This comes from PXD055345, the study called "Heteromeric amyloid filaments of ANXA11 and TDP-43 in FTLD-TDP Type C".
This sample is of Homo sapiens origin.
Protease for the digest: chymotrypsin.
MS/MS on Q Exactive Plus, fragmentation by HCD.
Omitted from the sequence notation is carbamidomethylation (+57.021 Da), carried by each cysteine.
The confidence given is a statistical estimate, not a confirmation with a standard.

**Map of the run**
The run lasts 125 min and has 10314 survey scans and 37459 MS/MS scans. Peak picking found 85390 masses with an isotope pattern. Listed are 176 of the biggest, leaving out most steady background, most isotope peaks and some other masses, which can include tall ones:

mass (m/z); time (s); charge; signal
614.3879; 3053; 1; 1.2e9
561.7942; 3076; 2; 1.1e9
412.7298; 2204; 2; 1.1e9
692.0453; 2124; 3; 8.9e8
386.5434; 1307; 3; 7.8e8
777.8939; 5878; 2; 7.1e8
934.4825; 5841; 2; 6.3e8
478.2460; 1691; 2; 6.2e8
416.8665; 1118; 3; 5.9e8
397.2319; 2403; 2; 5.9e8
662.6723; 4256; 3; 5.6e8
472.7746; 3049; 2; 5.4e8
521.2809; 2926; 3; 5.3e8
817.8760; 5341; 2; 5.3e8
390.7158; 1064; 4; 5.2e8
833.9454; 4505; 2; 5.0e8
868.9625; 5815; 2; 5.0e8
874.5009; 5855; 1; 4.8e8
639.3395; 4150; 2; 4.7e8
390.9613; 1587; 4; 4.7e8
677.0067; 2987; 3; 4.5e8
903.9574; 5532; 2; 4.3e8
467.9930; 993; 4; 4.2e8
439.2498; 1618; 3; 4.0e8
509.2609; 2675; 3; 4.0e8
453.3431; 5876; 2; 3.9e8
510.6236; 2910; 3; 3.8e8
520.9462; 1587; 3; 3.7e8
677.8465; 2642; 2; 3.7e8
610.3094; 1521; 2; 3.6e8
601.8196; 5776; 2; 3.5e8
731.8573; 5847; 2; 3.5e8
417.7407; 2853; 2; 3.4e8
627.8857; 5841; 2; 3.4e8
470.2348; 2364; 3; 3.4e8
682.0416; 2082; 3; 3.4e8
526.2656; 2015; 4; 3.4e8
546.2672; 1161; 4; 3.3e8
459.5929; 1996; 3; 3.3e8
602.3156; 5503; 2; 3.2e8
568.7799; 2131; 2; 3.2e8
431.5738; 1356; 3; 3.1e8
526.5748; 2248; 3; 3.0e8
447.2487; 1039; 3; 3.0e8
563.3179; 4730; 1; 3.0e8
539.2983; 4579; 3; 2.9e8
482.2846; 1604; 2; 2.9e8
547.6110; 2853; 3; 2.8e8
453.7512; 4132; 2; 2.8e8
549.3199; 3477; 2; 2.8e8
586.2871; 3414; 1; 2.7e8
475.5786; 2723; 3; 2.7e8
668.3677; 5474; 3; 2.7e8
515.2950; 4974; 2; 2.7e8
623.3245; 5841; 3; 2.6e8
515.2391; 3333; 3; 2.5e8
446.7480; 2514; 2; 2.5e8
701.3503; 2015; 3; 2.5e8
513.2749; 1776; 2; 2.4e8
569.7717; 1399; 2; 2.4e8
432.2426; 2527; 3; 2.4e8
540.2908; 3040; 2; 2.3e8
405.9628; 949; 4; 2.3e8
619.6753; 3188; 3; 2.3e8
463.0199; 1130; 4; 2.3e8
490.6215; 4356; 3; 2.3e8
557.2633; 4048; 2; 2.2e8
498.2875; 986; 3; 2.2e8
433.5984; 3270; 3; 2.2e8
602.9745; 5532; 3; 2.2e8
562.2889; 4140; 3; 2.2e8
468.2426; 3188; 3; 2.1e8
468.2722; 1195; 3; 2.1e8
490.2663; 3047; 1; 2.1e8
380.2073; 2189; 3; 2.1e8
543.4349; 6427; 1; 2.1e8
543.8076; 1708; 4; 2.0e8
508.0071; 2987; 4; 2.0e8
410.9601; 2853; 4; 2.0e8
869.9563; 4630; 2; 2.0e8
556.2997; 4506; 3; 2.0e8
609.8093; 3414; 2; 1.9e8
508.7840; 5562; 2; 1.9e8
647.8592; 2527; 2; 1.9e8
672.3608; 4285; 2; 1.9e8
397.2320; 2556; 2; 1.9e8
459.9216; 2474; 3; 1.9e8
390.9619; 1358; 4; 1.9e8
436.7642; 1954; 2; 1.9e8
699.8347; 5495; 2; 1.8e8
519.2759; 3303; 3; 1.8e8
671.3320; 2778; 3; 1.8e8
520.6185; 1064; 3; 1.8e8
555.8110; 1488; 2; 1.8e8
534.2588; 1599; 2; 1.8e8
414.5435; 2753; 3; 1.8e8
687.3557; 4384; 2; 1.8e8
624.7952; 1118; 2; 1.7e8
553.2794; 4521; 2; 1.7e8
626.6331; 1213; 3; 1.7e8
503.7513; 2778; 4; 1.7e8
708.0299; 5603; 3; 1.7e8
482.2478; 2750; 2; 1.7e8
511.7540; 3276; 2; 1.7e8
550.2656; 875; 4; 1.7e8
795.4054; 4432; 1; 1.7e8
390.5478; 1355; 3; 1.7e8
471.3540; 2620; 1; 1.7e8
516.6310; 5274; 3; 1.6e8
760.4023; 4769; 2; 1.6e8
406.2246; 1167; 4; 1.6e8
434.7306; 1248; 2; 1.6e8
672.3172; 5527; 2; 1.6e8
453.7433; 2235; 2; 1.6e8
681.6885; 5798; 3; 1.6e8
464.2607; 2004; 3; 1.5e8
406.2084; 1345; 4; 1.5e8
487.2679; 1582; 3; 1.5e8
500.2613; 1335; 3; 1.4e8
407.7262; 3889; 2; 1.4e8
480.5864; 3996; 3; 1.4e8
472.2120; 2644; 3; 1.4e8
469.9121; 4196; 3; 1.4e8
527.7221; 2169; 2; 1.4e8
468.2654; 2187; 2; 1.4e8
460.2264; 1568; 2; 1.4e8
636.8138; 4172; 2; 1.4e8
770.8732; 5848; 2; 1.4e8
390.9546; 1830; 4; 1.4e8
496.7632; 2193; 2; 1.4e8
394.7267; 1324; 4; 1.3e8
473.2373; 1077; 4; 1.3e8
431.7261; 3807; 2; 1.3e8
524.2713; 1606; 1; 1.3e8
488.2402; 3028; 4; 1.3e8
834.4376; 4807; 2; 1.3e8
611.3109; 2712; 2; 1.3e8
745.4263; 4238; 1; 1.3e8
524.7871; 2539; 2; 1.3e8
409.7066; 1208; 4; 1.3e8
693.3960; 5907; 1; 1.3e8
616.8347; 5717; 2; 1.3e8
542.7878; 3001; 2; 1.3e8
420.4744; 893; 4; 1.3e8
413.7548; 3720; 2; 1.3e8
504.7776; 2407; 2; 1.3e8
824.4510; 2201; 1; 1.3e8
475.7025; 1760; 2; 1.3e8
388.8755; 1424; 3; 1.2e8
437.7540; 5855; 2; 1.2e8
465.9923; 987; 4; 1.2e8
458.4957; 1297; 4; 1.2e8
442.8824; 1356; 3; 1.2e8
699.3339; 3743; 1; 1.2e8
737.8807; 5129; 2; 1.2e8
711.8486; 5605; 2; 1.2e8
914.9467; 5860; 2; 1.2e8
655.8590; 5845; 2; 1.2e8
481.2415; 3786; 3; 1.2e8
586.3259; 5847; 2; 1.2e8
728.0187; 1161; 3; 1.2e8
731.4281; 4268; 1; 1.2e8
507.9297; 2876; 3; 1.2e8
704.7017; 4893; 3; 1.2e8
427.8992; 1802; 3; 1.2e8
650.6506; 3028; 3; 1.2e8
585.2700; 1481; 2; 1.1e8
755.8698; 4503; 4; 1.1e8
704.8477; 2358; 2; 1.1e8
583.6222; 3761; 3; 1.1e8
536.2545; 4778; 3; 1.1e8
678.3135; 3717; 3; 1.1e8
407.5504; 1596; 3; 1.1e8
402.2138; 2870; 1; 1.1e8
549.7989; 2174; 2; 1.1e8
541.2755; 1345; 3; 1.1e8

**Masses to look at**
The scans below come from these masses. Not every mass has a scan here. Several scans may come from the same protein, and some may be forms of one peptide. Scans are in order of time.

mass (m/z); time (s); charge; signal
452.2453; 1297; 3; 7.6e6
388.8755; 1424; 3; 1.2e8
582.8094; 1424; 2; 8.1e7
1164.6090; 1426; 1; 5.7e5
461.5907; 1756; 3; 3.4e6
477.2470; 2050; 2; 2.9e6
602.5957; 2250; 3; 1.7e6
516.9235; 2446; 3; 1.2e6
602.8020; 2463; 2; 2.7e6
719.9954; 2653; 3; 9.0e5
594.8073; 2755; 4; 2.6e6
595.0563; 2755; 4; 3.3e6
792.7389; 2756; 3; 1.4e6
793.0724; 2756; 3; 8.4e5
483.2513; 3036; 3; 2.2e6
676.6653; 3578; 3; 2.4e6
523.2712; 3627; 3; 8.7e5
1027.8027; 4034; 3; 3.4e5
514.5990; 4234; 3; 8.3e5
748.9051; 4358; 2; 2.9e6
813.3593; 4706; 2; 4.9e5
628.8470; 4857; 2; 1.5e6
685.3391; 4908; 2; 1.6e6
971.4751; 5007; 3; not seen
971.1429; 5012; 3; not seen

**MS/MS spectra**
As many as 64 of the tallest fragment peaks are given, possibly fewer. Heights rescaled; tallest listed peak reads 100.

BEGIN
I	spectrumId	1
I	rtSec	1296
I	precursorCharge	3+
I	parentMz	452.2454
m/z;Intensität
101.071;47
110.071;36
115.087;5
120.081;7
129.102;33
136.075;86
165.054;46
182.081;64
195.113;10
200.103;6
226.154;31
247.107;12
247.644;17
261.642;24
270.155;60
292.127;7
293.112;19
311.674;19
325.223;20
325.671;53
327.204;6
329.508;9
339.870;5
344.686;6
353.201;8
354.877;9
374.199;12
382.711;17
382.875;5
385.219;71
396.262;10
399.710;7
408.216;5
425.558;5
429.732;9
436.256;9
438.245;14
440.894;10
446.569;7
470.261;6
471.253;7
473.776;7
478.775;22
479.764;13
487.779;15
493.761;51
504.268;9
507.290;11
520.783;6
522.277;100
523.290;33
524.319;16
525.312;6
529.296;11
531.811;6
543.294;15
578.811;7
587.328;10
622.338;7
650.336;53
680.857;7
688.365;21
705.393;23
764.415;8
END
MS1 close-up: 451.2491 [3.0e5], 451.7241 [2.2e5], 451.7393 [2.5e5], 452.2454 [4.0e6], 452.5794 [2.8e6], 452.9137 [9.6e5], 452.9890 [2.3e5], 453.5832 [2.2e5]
Fragment assignments: 182.081 y1; 705.393 y6; 353.201 y6++; 385.219 b3; 522.277 b4; 261.642 b4++; 650.336 b5; 325.671 b5++; 374.199 b6++; 438.245 b7++; 487.779 b8++; 587.328 b10++; 292.127 y2-H2O; 293.112 y2-NH3; 688.365 y6-NH3; 344.686 y6-NH3++; 504.268 b4-H2O; 429.732 b7-NH3++; 478.775 b8-H2O++; 578.811 b10-NH3++; 622.338 a5; 446.569 p-NH3+++; 200.103 int(AQ); 226.154 int(PK); 325.223 int(PKV); 396.262 int(PKVA); 524.319 int(PKVAQ); 101.071 Q immonium; 110.071 H immonium; 136.075 Y immonium
Peptide matches:
1) RIDHQPKVAQY | 0.99

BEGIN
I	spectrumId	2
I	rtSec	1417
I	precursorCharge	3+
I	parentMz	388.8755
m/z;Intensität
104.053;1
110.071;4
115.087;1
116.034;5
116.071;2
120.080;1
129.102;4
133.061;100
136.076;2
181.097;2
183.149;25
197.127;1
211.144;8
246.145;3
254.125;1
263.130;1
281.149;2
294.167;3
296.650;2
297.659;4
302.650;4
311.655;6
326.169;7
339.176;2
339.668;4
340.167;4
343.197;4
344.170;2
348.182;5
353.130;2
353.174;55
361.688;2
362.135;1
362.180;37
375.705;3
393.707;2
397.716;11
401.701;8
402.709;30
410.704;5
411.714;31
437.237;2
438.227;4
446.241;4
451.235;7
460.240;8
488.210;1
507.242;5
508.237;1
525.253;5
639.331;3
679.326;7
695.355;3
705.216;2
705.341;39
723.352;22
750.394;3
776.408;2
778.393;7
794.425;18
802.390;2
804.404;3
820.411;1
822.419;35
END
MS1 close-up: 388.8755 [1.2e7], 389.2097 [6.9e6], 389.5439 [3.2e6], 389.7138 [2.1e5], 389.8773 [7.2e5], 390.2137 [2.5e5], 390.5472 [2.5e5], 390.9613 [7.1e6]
Fragment assignments: 133.061 y1; 246.145 y2; 343.197 y3; 294.167 b2; 525.253 b5; 263.130 b5++; 311.655 b6++; 723.352 b7; 362.180 b7++; 822.419 b8; 411.714 b8++; 460.240 b9++; 116.034 y1-NH3; 326.169 y3-NH3; 507.242 b5-H2O; 254.125 b5-H2O++; 302.650 b6-H2O++; 705.341 b7-H2O; 353.174 b7-H2O++; 804.404 b8-H2O; 402.709 b8-H2O++; 451.235 b9-H2O++; 695.355 a7; 794.425 a8; 183.149 int(PI-CO); 197.127 int(VP); 211.144 int(PI); 110.071 H immonium
Peptide matches:
1) HRSGSPTVPIN | 0.99

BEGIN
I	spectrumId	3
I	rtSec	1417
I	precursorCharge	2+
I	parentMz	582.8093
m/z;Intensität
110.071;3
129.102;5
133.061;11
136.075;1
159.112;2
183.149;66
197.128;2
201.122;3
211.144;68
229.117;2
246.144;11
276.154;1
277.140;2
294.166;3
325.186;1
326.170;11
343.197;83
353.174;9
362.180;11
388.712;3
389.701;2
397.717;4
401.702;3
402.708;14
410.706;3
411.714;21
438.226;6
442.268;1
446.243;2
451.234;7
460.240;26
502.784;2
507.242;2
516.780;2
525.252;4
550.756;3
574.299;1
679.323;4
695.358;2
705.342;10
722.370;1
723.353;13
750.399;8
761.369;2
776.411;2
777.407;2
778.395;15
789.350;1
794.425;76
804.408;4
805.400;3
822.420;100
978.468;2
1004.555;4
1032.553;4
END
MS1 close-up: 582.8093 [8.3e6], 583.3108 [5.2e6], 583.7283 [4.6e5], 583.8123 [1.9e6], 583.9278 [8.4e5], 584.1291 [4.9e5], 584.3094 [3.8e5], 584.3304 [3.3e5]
Same neutral mass as scan 2, in a different charge state and at about the same time. Recurring here: that scan's b7, b7++, b8, b8++, b9++, y1, y2 and y3.
Fragment assignments: 133.061 y1; 246.144 y2; 343.197 y3; 442.268 y4; 294.166 b2; 525.252 b5; 723.353 b7; 362.180 b7++; 822.420 b8; 411.714 b8++; 460.240 b9++; 1032.553 b10; 516.780 b10++; 229.117 y2-NH3; 325.186 y3-H2O; 326.170 y3-NH3; 276.154 b2-H2O; 277.140 b2-NH3; 507.242 b5-H2O; 705.342 b7-H2O; 353.174 b7-H2O++; 804.408 b8-H2O; 805.400 b8-NH3; 402.708 b8-H2O++; 451.234 b9-H2O++; 695.358 a7; 794.425 a8; 1004.555 a10; 574.299 p-NH3++; 183.149 int(PI-CO); 197.128 int(VP); 201.122 int(TV); 211.144 int(PI); 110.071 H immonium
Peptide matches:
1) HRSGSPTVPIN | 0.99

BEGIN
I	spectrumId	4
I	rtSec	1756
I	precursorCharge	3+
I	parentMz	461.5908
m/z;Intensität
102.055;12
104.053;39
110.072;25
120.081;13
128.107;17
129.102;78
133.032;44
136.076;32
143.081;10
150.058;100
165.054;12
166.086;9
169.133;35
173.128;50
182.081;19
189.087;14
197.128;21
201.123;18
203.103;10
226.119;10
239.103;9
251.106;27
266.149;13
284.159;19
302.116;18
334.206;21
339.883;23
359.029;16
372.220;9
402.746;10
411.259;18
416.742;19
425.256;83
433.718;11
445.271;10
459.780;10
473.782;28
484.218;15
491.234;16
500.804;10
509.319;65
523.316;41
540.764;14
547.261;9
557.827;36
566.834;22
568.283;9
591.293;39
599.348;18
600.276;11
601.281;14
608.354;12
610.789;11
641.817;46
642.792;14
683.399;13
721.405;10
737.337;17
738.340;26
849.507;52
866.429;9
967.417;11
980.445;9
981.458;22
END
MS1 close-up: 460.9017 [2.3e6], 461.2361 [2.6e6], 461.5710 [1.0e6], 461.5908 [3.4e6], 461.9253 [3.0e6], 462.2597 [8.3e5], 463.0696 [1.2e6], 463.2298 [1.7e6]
Fragment assignments: 150.058 y1; 251.106 y2; 849.507 b7; 425.256 b7++; 473.782 b8++; 523.316 b9++; 566.834 b10++; 226.119 b2-NH3; 416.742 b7-NH3++; 557.827 b10-H2O++; 608.354 b11-H2O++; 266.149 int(PVS-H2O); 284.159 int(PVS); 104.053 M immonium; 110.072 H immonium
Peptide matches:
1) KNLSRIHPVSTM | 0.90

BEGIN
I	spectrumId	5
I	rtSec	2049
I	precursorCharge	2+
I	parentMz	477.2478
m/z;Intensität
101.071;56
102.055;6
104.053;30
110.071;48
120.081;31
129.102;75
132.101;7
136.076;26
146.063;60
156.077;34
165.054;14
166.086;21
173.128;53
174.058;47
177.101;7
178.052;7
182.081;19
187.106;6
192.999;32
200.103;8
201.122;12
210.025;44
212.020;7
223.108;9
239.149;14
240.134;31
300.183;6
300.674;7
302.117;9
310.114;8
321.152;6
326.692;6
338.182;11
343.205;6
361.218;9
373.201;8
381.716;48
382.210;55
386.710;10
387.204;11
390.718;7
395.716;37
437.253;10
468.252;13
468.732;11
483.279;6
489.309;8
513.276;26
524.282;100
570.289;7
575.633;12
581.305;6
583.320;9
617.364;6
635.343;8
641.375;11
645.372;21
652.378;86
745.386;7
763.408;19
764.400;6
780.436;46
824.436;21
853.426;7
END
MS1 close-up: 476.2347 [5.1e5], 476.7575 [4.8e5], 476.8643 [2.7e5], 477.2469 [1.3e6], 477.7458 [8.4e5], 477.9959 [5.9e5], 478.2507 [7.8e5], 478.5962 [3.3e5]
Fragment assignments: 182.081 y1; 338.182 y2; 437.253 y3; 524.282 y4; 652.378 y5; 326.692 y5++; 780.436 y6; 390.718 y6++; 174.058 b1; 302.117 b2; 386.710 b6++; 321.152 y2-NH3; 763.408 y6-NH3; 381.716 y6-H2O++; 382.210 y6-NH3++; 146.063 a1; 468.732 p-NH3++; 187.106 int(SV); 101.071 Q immonium; 104.053 M immonium; 136.076 Y immonium
Peptide matches:
1) [Acetyl]-MQKSVRY | 0.99

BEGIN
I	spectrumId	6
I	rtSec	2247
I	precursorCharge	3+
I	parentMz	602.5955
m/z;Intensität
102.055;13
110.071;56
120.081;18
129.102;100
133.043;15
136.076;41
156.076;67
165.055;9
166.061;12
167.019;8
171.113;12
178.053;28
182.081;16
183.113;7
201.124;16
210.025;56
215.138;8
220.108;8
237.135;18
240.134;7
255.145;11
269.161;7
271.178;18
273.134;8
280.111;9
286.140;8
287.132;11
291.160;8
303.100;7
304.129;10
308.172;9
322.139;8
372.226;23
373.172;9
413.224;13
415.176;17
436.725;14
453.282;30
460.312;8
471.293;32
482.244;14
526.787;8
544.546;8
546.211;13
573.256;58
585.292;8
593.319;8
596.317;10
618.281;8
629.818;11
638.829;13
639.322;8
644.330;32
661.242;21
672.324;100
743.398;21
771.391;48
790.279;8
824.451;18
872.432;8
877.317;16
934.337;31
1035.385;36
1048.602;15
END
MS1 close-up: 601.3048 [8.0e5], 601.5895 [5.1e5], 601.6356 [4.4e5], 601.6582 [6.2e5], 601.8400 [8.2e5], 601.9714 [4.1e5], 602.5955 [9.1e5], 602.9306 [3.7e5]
Fragment assignments: 156.076 y1; 255.145 y2; 415.176 y3; 546.211 y4; 661.242 y5; 790.279 y6; 877.317 y7; 934.337 y8; 1035.385 y9; 413.224 b4; 573.256 b5; 287.132 b5++; 672.324 b6; 771.391 b7; 872.432 b8; 436.725 b8++; 237.135 y2-H2O; 644.330 a6; 743.398 a7; 183.113 int(VT-H2O); 201.124 int(VT); 102.055 E immonium; 110.071 H immonium; 133.043 C(cam) immonium
Peptide matches:
1) RQGACVVTGSEDMCVH | 0.99

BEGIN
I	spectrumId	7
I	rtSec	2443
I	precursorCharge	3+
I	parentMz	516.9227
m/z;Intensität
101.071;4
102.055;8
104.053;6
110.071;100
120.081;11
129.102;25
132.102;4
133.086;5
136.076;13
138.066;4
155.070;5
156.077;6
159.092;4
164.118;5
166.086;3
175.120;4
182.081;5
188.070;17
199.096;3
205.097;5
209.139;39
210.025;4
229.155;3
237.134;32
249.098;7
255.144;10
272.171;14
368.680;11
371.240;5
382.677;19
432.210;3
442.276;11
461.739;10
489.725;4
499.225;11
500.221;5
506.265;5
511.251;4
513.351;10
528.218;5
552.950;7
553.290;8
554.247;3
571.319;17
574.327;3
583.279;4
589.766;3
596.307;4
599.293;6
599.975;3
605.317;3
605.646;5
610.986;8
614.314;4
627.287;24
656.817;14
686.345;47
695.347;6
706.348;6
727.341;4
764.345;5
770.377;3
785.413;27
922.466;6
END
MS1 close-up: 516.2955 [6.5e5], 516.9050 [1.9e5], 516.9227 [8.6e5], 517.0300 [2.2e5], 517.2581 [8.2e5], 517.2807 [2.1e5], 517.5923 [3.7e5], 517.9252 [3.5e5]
Fragment assignments: 175.120 y1; 272.171 y2; 371.240 y3; 442.276 y4; 571.319 y5; 686.345 y6; 785.413 y7; 922.466 y8; 461.739 y8++; 583.279 y10++; 656.817 y11++; 706.348 y12++; 237.134 b2; 499.225 b4; 627.287 b5; 764.345 b6; 382.677 b6++; 432.210 b7++; 489.725 b8++; 554.247 b9++; 589.766 b10++; 255.144 y2-NH3; 209.139 a2; 599.293 a5; 511.251 p-NH3+++; 528.218 int(FDQH); 101.071 Q immonium; 102.055 E immonium; 110.071 H immonium; 120.081 F immonium
Peptide matches:
1) HVFDQHVDEAVPR | 0.99

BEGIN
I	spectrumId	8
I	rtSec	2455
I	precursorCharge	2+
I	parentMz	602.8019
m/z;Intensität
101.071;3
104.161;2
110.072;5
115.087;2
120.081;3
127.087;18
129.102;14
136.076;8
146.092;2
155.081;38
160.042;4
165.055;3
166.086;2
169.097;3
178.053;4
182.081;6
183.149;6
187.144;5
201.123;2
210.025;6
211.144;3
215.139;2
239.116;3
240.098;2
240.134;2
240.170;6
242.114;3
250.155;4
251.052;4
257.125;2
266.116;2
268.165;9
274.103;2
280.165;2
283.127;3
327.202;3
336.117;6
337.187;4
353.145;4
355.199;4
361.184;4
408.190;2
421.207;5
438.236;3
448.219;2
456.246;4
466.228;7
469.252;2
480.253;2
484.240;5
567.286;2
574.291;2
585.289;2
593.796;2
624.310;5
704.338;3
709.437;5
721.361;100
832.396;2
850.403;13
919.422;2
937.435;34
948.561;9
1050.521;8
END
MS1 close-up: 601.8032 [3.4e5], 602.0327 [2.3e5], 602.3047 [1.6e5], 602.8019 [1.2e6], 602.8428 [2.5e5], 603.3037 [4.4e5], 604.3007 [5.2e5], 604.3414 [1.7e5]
Fragment assignments: 182.081 y1; 480.253 y4; 567.286 y5; 624.310 y6; 721.361 y7; 361.184 y7++; 850.403 y8; 937.435 y9; 1050.521 y10; 574.291 y11++; 155.081 b2; 268.165 b3; 355.199 b4; 484.240 b5; 704.338 y7-NH3; 832.396 y8-H2O; 919.422 y9-H2O; 250.155 b3-H2O; 337.187 b4-H2O; 466.228 b5-H2O; 127.087 a2; 240.170 a3; 327.202 a4; 456.246 a5; 593.796 p-H2O++; 183.149 int(PL-CO); 201.123 int(LS); 211.144 int(PL); 242.114 int(PGS); 469.252 int(PGSAR); 136.076 Y immonium
Peptide matches:
1) GPLSEPGSARAY | 0.99

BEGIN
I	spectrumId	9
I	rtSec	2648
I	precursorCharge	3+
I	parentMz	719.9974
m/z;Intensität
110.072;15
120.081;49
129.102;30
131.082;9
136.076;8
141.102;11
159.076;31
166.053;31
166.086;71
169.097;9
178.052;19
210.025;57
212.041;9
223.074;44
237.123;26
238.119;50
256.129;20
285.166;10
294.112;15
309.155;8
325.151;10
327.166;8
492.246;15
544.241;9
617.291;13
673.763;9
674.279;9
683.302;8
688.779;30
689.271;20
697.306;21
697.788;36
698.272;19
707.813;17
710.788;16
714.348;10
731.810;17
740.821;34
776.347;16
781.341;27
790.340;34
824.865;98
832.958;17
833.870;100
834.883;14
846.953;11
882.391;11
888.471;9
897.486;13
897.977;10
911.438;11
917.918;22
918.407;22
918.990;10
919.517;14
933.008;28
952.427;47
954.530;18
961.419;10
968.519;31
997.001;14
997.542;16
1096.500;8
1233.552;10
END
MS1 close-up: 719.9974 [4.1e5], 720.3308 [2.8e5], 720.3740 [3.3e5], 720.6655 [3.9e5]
Fragment assignments: 166.086 y1; 237.123 y2; 492.246 y5; 285.166 b2; 911.438 b9; 1096.500 b11; 1233.552 b12; 617.291 b12++; 697.306 b13++; 740.821 b14++; 833.870 b16++; 882.391 b17++; 917.918 b18++; 961.419 b19++; 731.810 b14-H2O++; 781.341 b15-H2O++; 824.865 b16-H2O++; 952.427 b19-H2O++; 131.082 int(AS-CO); 141.102 int(PA-CO); 159.076 int(AS); 169.097 int(PA); 238.119 int(SPA-H2O); 256.129 int(SPA); 327.166 int(PASA); 110.072 H immonium; 120.081 F immonium
Peptide matches:
1) RQPGGQTADNAHCSVSPASAF | 0.99

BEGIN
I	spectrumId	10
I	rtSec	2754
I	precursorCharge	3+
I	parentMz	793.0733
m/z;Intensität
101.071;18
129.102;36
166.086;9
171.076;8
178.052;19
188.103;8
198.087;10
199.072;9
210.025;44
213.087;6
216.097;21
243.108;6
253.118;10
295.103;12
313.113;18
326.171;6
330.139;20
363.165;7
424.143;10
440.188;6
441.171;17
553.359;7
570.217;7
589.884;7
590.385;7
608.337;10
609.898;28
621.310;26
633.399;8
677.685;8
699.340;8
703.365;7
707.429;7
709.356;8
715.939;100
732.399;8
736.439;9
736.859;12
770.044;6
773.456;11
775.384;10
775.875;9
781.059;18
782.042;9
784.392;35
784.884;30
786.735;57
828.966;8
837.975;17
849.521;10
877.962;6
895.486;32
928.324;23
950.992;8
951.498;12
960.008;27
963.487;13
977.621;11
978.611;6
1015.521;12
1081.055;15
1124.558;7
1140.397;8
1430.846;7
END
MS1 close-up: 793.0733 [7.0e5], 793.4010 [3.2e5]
Fragment assignments: 166.086 y1; 253.118 y2; 608.337 y5; 736.439 y6; 849.521 y7; 977.621 y8; 553.359 y9++; 609.898 y10++; 1430.846 y12; 715.939 y12++; 773.456 y13++; 837.975 y14++; 895.486 y15++; 960.008 y16++; 1081.055 y18++; 1124.558 y19++; 216.097 b2; 330.139 b3; 363.165 y3-H2O; 707.429 y12-NH3++; 828.966 y14-H2O++; 950.992 y16-H2O++; 951.498 y16-NH3++; 1015.521 y17-NH3++; 198.087 b2-H2O; 199.072 b2-NH3; 313.113 b3-NH3; 440.188 b4-H2O; 441.171 b4-NH3; 570.217 b5-NH3; 928.324 b8-H2O; 1140.397 b10-H2O; 101.071 a1; 188.103 a2; 786.735 p-H2O+++; 213.087 int(DP); 243.108 int(NQ); 326.171 int(PDI)
Peptide matches:
1) QSNQEDEDPDIKKIKKVQSF as its M+1 isotope | 0.99

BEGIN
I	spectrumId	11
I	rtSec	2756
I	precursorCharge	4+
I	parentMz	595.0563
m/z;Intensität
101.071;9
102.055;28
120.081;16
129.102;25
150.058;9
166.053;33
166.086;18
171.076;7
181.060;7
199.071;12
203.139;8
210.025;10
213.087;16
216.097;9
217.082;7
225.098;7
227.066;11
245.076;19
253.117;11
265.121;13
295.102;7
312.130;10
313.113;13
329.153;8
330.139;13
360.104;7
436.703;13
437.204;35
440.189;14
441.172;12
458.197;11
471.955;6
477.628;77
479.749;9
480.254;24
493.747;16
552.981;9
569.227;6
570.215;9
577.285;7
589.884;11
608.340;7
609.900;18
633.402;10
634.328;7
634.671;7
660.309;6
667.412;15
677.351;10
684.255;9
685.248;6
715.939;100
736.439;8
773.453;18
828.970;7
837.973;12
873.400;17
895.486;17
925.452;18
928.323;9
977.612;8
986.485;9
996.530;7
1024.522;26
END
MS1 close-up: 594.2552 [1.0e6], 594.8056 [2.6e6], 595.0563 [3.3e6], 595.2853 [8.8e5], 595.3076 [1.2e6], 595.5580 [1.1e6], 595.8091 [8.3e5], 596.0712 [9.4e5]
Fragment assignments: 166.086 y1; 253.117 y2; 608.340 y5; 736.439 y6; 977.612 y8; 609.900 y10++; 667.412 y11++; 715.939 y12++; 477.628 y12+++; 773.453 y13++; 837.973 y14++; 895.486 y15++; 216.097 b2; 330.139 b3; 458.197 b4; 828.970 y14-H2O++; 199.071 b2-NH3; 312.130 b3-H2O; 313.113 b3-NH3; 440.189 b4-H2O; 441.172 b4-NH3; 569.227 b5-H2O; 570.215 b5-NH3; 684.255 b6-H2O; 928.323 b8-H2O; 101.071 a1; 213.087 int(DP); 217.082 int(ED-CO); 227.066 int(ED-H2O); 245.076 int(ED); 360.104 int(DED); 102.055 E immonium; 120.081 F immonium
Peptide matches:
1) QSNQEDEDPDIKKIKKVQSF as its M+1 isotope | 0.99

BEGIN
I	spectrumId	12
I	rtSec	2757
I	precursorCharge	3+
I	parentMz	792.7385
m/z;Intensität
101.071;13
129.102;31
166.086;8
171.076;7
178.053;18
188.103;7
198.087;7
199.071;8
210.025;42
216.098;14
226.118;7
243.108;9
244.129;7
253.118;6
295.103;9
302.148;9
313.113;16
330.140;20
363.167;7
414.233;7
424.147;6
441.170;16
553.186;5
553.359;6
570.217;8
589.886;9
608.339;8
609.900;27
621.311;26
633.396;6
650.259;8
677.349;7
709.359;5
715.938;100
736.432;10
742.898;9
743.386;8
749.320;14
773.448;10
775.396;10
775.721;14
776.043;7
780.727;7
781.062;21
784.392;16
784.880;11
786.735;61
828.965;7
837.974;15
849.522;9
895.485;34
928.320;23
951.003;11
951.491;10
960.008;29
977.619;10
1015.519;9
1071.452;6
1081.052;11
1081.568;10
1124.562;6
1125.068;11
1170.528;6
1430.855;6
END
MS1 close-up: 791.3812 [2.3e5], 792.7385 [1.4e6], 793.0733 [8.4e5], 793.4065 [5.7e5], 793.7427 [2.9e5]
Fragment assignments: 166.086 y1; 253.118 y2; 608.339 y5; 736.432 y6; 849.522 y7; 977.619 y8; 553.359 y9++; 609.900 y10++; 1430.855 y12; 715.938 y12++; 773.448 y13++; 837.974 y14++; 895.485 y15++; 960.008 y16++; 1081.052 y18++; 1124.562 y19++; 216.098 b2; 330.140 b3; 363.167 y3-H2O; 828.965 y14-H2O++; 951.003 y16-H2O++; 951.491 y16-NH3++; 1015.519 y17-NH3++; 198.087 b2-H2O; 199.071 b2-NH3; 313.113 b3-NH3; 441.170 b4-NH3; 570.217 b5-NH3; 928.320 b8-H2O; 101.071 a1; 188.103 a2; 302.148 a3; 786.735 p-H2O+++; 243.108 int(NQ); 1125.068 y19++ 13C
Peptide matches:
1) QSNQEDEDPDIKKIKKVQSF | 0.99

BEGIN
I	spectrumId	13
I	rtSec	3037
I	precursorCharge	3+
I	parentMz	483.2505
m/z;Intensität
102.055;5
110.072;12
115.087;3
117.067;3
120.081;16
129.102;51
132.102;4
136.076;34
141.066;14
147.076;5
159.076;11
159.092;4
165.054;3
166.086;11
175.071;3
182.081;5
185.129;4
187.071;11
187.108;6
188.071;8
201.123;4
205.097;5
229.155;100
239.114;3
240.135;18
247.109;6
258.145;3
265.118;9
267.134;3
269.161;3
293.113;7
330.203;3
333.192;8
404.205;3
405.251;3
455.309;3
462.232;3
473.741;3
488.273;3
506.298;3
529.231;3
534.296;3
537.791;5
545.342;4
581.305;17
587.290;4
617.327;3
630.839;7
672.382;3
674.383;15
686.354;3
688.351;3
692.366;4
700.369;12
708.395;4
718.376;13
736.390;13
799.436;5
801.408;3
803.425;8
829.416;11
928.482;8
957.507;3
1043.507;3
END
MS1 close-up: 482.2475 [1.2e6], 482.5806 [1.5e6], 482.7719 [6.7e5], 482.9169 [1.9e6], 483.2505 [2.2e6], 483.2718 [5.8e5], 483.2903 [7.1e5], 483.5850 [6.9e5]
Fragment assignments: 205.097 y1; 333.192 y2; 462.232 y3; 537.791 y9++; 581.305 y10++; 630.839 y11++; 688.351 y12++; 187.071 b2; 159.076 a2; 258.145 a3; 102.055 E immonium; 159.092 W immonium
Peptide matches:
1) ADVSSRANAIEKW as its M+1 isotope | 0.90

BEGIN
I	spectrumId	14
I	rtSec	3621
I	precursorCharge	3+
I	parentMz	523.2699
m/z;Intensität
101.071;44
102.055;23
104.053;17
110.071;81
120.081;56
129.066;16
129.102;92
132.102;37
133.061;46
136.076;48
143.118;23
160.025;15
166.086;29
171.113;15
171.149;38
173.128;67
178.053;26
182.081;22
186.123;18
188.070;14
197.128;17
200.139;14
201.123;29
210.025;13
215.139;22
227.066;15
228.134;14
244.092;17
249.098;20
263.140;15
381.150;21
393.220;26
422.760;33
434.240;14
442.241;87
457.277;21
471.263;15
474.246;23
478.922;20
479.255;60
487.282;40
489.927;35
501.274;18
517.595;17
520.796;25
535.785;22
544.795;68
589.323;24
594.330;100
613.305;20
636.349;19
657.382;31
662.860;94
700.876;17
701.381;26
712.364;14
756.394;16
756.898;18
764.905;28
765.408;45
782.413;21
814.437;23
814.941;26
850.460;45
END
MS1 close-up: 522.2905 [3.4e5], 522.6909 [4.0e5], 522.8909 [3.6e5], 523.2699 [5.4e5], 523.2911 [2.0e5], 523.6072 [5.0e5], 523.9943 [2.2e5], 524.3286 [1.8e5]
Fragment assignments: 166.086 y1; 422.760 y7++; 487.282 y8++; 544.795 y9++; 594.330 y10++; 662.860 y11++; 442.241 y11+++; 244.092 b2; 381.150 b3; 657.382 y5-NH3; 535.785 y9-H2O++; 227.066 b2-NH3; 517.595 p-NH3+++; 101.071 Q immonium; 102.055 E immonium; 110.071 H immonium; 120.081 F immonium
Peptide matches:
1) DQHVDEAVPRVRF | 0.98

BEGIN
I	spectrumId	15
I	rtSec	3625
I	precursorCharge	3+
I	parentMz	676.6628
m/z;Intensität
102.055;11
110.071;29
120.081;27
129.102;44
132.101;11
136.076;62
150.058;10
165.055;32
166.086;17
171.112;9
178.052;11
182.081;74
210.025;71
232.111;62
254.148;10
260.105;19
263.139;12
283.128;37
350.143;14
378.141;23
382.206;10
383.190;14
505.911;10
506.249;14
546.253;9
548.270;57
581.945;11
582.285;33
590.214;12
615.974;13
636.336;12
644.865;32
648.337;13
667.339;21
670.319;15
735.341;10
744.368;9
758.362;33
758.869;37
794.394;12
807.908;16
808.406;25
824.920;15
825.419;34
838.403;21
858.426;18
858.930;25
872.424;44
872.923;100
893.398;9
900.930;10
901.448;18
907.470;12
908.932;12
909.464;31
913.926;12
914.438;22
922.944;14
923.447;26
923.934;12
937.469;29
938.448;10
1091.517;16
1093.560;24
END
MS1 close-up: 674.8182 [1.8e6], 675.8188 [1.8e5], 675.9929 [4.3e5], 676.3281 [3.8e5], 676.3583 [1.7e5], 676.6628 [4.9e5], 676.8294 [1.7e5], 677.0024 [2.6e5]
Fragment assignments: 150.058 y1; 735.341 y7; 893.398 y9; 1091.517 y11; 546.253 y11++; 838.403 b8; 937.469 b9; 102.055 a1
Peptide matches:
1) EDRPPGSVVPTSAAEASRAM | 0.40

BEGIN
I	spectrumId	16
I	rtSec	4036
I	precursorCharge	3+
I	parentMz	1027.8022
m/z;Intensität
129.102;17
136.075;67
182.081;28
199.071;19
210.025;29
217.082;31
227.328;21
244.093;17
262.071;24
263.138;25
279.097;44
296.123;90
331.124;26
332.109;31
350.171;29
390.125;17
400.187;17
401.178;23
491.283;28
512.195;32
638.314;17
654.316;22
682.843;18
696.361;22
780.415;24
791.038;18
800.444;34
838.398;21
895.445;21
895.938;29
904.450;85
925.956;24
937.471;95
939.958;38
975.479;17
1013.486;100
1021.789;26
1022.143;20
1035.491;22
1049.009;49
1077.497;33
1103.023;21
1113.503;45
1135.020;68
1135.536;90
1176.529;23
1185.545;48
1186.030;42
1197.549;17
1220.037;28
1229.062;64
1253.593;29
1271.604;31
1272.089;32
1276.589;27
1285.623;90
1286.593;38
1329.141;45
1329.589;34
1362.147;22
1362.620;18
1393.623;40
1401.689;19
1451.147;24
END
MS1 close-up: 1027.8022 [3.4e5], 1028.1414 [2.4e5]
Fragment assignments: 182.081 y1; 296.123 y2; 512.195 y4; 401.178 b3; 838.398 b8; 937.471 b9; 682.843 b14++; 904.450 b18++; 939.958 b19++; 1013.486 b20++; 1049.009 b21++; 1077.497 b22++; 1135.020 b23++; 1185.545 b24++; 1229.062 b25++; 1285.623 b26++; 1329.141 b27++; 1393.623 b28++; 279.097 y2-NH3; 1113.503 y22-H2O++; 638.314 b13-H2O++; 895.445 b18-H2O++; 895.938 b18-NH3++; 1176.529 b24-H2O++; 1276.589 b26-H2O++; 217.082 a2; 1021.789 p-H2O+++; 1022.143 p-NH3+++; 244.093 int(EN); 331.124 int(SEN); 136.075 Y immonium
Peptide matches:
1) EDRPPGSVVPTSAAEASRAM[Oxidation]AGDTSLSENY | 0.99

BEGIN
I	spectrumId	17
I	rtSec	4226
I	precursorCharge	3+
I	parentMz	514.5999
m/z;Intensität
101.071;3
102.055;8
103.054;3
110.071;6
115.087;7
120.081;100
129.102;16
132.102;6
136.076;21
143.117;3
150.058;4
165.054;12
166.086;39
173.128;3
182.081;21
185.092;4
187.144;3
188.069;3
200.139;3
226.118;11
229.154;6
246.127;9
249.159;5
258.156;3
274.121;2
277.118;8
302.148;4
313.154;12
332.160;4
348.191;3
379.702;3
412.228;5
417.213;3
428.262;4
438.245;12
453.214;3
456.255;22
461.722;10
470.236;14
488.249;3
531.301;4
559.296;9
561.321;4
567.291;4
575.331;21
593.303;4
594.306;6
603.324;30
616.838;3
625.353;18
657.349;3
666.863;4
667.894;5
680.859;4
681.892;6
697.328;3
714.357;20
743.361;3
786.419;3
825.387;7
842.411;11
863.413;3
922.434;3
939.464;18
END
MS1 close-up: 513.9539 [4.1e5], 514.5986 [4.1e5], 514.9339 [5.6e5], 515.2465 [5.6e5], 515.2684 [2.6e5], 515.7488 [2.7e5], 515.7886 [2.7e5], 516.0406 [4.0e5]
Fragment assignments: 182.081 y1; 567.291 y4; 714.357 y5; 842.411 y6; 939.464 y7; 470.236 y7++; 594.306 y9++; 258.156 b2; 456.255 b4; 603.324 b5; 488.249 b8++; 616.838 b10++; 680.859 b11++; 697.328 y5-NH3; 825.387 y6-NH3; 922.434 y7-NH3; 461.722 y7-NH3++; 438.245 b4-H2O; 428.262 a4; 575.331 a5; 226.118 int(PQ); 101.071 Q immonium; 120.081 F immonium; 136.076 Y immonium
Peptide matches:
1) RTPTFPQFRTQY | 0.99

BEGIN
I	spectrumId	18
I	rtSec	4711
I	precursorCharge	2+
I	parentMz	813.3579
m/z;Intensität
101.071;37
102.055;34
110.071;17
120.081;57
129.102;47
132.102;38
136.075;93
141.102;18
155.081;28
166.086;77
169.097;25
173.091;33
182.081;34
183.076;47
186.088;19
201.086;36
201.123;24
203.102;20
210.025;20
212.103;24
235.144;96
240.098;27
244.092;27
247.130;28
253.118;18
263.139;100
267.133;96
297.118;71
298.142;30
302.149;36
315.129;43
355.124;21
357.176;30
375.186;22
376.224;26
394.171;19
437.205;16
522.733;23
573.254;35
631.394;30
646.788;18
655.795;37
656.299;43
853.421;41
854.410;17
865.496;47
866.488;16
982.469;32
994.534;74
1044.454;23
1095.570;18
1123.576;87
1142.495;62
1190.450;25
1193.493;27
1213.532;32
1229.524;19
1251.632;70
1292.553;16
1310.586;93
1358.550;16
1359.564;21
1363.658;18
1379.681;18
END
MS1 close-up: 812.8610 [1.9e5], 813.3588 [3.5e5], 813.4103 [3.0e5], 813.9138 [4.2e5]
Fragment assignments: 166.086 y1; 267.133 y2; 853.421 y7; 982.469 y8; 1142.495 y9; 1213.532 y10; 1310.586 y11; 655.795 y11++; 201.086 b2; 315.129 b3; 646.788 y11-H2O++; 183.076 b2-H2O; 297.118 b3-H2O; 394.171 b4-H2O; 102.055 a1; 173.091 a2; 120.081 F immonium; 656.299 y11++ 13C
Peptide matches:
1) EANPACEGRMLETF as its M+1 isotope | 0.99

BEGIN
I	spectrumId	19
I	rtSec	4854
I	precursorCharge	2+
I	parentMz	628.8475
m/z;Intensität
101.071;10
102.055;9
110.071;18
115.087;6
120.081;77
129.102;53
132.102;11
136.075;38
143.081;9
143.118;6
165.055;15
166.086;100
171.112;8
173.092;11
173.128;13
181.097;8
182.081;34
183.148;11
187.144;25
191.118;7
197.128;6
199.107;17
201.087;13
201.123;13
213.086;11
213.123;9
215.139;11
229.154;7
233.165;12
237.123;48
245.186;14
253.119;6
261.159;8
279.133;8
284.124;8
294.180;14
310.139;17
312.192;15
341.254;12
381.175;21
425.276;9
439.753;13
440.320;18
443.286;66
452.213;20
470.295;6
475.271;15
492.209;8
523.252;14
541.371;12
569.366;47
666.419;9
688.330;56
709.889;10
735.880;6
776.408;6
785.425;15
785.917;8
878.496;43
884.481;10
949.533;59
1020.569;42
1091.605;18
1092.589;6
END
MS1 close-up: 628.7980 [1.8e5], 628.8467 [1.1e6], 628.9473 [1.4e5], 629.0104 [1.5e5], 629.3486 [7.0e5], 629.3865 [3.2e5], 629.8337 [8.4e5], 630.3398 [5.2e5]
Fragment assignments: 166.086 y1; 237.123 y2; 688.330 y7; 341.254 b3; 440.320 b4; 569.366 b5; 666.419 b6; 878.496 b8; 439.753 b8++; 949.533 b9; 475.271 b9++; 1020.569 b10; 1091.605 b11; 541.371 a5; 115.087 int(AA-CO); 143.081 int(AA); 213.086 int(PD); 284.124 int(PDA); 310.139 int(PPD); 381.175 int(PPDA); 452.213 int(PPDAA); 523.252 int(PPDAAA); 102.055 E immonium; 120.081 F immonium
Peptide matches:
1) KIVVEPPDAAAF | 0.99

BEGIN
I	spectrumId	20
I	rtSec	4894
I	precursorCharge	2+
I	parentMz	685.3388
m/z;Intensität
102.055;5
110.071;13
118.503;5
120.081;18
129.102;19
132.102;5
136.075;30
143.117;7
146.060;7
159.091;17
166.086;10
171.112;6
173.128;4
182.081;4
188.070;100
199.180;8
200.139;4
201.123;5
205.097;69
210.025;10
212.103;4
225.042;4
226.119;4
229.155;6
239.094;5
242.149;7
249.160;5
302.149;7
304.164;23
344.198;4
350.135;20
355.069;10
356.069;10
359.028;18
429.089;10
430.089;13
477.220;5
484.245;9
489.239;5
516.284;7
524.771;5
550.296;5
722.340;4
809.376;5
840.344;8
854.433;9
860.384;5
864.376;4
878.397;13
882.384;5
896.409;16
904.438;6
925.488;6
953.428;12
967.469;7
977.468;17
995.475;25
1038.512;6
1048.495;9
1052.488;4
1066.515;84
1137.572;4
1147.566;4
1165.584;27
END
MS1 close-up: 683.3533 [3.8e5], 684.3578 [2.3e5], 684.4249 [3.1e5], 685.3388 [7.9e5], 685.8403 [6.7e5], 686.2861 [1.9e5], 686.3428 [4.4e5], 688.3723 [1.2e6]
Fragment assignments: 205.097 y1; 304.164 y2; 550.296 b5; 722.340 b7; 809.376 b8; 896.409 b9; 995.475 b10; 1066.515 b11; 1165.584 b12; 878.397 b9-H2O; 977.468 b10-H2O; 489.239 b10-H2O++; 1048.495 b11-H2O; 1147.566 b12-H2O; 199.180 a2; 1038.512 a11; 143.117 int(LG-CO); 171.112 int(LG); 102.055 E immonium; 110.071 H immonium; 159.091 W immonium
Peptide matches:
1) ILGEHGDSSVAVW | 0.98

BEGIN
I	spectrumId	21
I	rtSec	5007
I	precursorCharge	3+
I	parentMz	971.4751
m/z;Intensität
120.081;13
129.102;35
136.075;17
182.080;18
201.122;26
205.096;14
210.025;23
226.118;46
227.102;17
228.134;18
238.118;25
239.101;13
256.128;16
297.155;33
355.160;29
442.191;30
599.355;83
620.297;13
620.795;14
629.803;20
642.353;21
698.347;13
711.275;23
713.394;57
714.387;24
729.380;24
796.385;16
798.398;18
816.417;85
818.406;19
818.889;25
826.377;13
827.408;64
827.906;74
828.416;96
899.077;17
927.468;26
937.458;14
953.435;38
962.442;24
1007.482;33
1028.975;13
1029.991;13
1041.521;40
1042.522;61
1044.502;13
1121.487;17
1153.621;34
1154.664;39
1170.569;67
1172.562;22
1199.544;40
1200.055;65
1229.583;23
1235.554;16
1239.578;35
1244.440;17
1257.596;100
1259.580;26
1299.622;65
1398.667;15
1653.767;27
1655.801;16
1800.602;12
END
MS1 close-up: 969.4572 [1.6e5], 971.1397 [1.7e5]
Fragment assignments: 599.355 y5; 713.394 y6; 828.416 y7; 927.468 y8; 1041.521 y9; 1299.622 y11; 1398.667 y12; 1653.767 y15; 827.408 y15++; 642.353 b6; 729.380 b7; 816.417 b8; 1042.522 b10; 1170.569 b11; 1257.596 b12; 818.406 y15-H2O++; 818.889 y15-NH3++; 798.398 b8-H2O; 1239.578 b12-H2O; 620.297 b12-H2O++; 620.795 b12-NH3++; 201.122 a2; 227.102 int(PE); 238.118 int(PGT-H2O); 256.128 int(PGT); 355.160 int(PEQ); 442.191 int(SPEQ); 827.906 y15++ 13C
Peptide matches:
1) DLSRGLSSPEQSPGTVEENVDNPRVDL as its M+2 isotope | 0.90

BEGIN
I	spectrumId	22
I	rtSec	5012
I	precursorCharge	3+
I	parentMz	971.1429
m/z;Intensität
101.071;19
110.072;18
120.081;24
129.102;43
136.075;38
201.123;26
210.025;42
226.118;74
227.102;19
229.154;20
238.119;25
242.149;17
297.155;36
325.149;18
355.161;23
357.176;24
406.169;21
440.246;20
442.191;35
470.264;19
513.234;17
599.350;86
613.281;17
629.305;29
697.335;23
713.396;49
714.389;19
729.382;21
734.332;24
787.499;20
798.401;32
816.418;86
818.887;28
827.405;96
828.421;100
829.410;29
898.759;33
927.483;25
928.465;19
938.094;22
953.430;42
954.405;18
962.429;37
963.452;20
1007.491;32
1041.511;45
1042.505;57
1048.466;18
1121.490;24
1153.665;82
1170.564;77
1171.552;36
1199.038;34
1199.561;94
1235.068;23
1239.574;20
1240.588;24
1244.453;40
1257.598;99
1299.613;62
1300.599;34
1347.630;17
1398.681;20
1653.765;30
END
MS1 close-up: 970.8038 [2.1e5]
Fragment assignments: 599.350 y5; 713.396 y6; 828.421 y7; 927.483 y8; 1299.613 y11; 1398.681 y12; 827.405 y15++; 729.382 b7; 816.418 b8; 1042.505 b10; 1170.564 b11; 1257.598 b12; 629.305 b12++; 818.887 y15-NH3++; 798.401 b8-H2O; 1239.574 b12-H2O; 1240.588 b12-NH3; 697.335 b14-H2O++; 201.123 a2; 227.102 int(PE); 355.161 int(PEQ); 442.191 int(SPEQ); 613.281 int(PGTVEE); 101.071 Q immonium
Peptide matches:
1) DLSRGLSSPEQSPGTVEENVDNPRVDL as its M+1 isotope | 0.90

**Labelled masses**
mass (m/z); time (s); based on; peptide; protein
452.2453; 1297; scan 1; RIDHQPKVAQY; RASGRF2
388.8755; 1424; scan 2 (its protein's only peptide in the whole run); HRSGSPTVPIN; CAMK2D (rests on one peptide)
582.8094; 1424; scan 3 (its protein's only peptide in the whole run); HRSGSPTVPIN; CAMK2D (rests on one peptide)
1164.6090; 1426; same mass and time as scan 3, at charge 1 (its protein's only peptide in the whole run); HRSGSPTVPIN; CAMK2D (rests on one peptide)
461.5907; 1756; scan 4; KNLSRIHPVSTM; LDHB
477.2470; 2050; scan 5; [Acetyl]-MQKSVRY; RASGRF2
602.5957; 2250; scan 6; RQGACVVTGSEDMCVH; WDR13
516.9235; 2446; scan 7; HVFDQHVDEAVPR; WDR13
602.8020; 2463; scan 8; GPLSEPGSARAY; WDR13
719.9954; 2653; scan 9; RQPGGQTADNAHCSVSPASAF; RASGRF2
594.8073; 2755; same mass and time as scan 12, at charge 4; QSNQEDEDPDIKKIKKVQSF; RASGRF2
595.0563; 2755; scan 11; QSNQEDEDPDIKKIKKVQSF as its M+1 isotope; RASGRF2
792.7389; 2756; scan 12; QSNQEDEDPDIKKIKKVQSF; RASGRF2
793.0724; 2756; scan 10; QSNQEDEDPDIKKIKKVQSF as its M+1 isotope; RASGRF2
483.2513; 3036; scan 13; ADVSSRANAIEKW as its M+1 isotope; RASGRF2
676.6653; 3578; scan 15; EDRPPGSVVPTSAAEASRAM (only a guess); WDR13, if the peptide is right
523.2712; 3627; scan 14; DQHVDEAVPRVRF; WDR13
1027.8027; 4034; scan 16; EDRPPGSVVPTSAAEASRAM[Oxidation]AGDTSLSENY; WDR13
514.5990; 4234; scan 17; RTPTFPQFRTQY; WDR13
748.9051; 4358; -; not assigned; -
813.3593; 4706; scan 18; EANPACEGRMLETF as its M+1 isotope; RASGRF2
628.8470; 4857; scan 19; KIVVEPPDAAAF; RASGRF2
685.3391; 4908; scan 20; ILGEHGDSSVAVW; LDHB
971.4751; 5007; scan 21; DLSRGLSSPEQSPGTVEENVDNPRVDL as its M+2 isotope; RASGRF2
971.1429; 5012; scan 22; DLSRGLSSPEQSPGTVEENVDNPRVDL as its M+1 isotope; RASGRF2

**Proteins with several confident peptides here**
- Scans 1, 5, 9, 10, 11, 12, 13, 18, 19, 21 and 22: 8 peptides of Ras-specific guanine nucleotide-releasing factor 2 (RASGRF2, O14827). These scans cover residues 1-7, 196-215, 367-380, 553-564, 787-813, 862-882, 1065-1077 and 1201-1211 of its 1237 residues.
- Scans 4 and 20: 2 peptides of L-lactate dehydrogenase B chain (LDHB, P07195). These scans cover residues 190-202 and 266-277 of its 334 residues.
- Scans 6, 7, 8, 14, 16 and 17: 6 peptides of WD repeat-containing protein 13 (WDR13, Q9H1Z4). These scans cover residues 19-30, 67-78, 129-158, 165-180 and 419-434 of its 485 residues. Scan 15 may belong here too.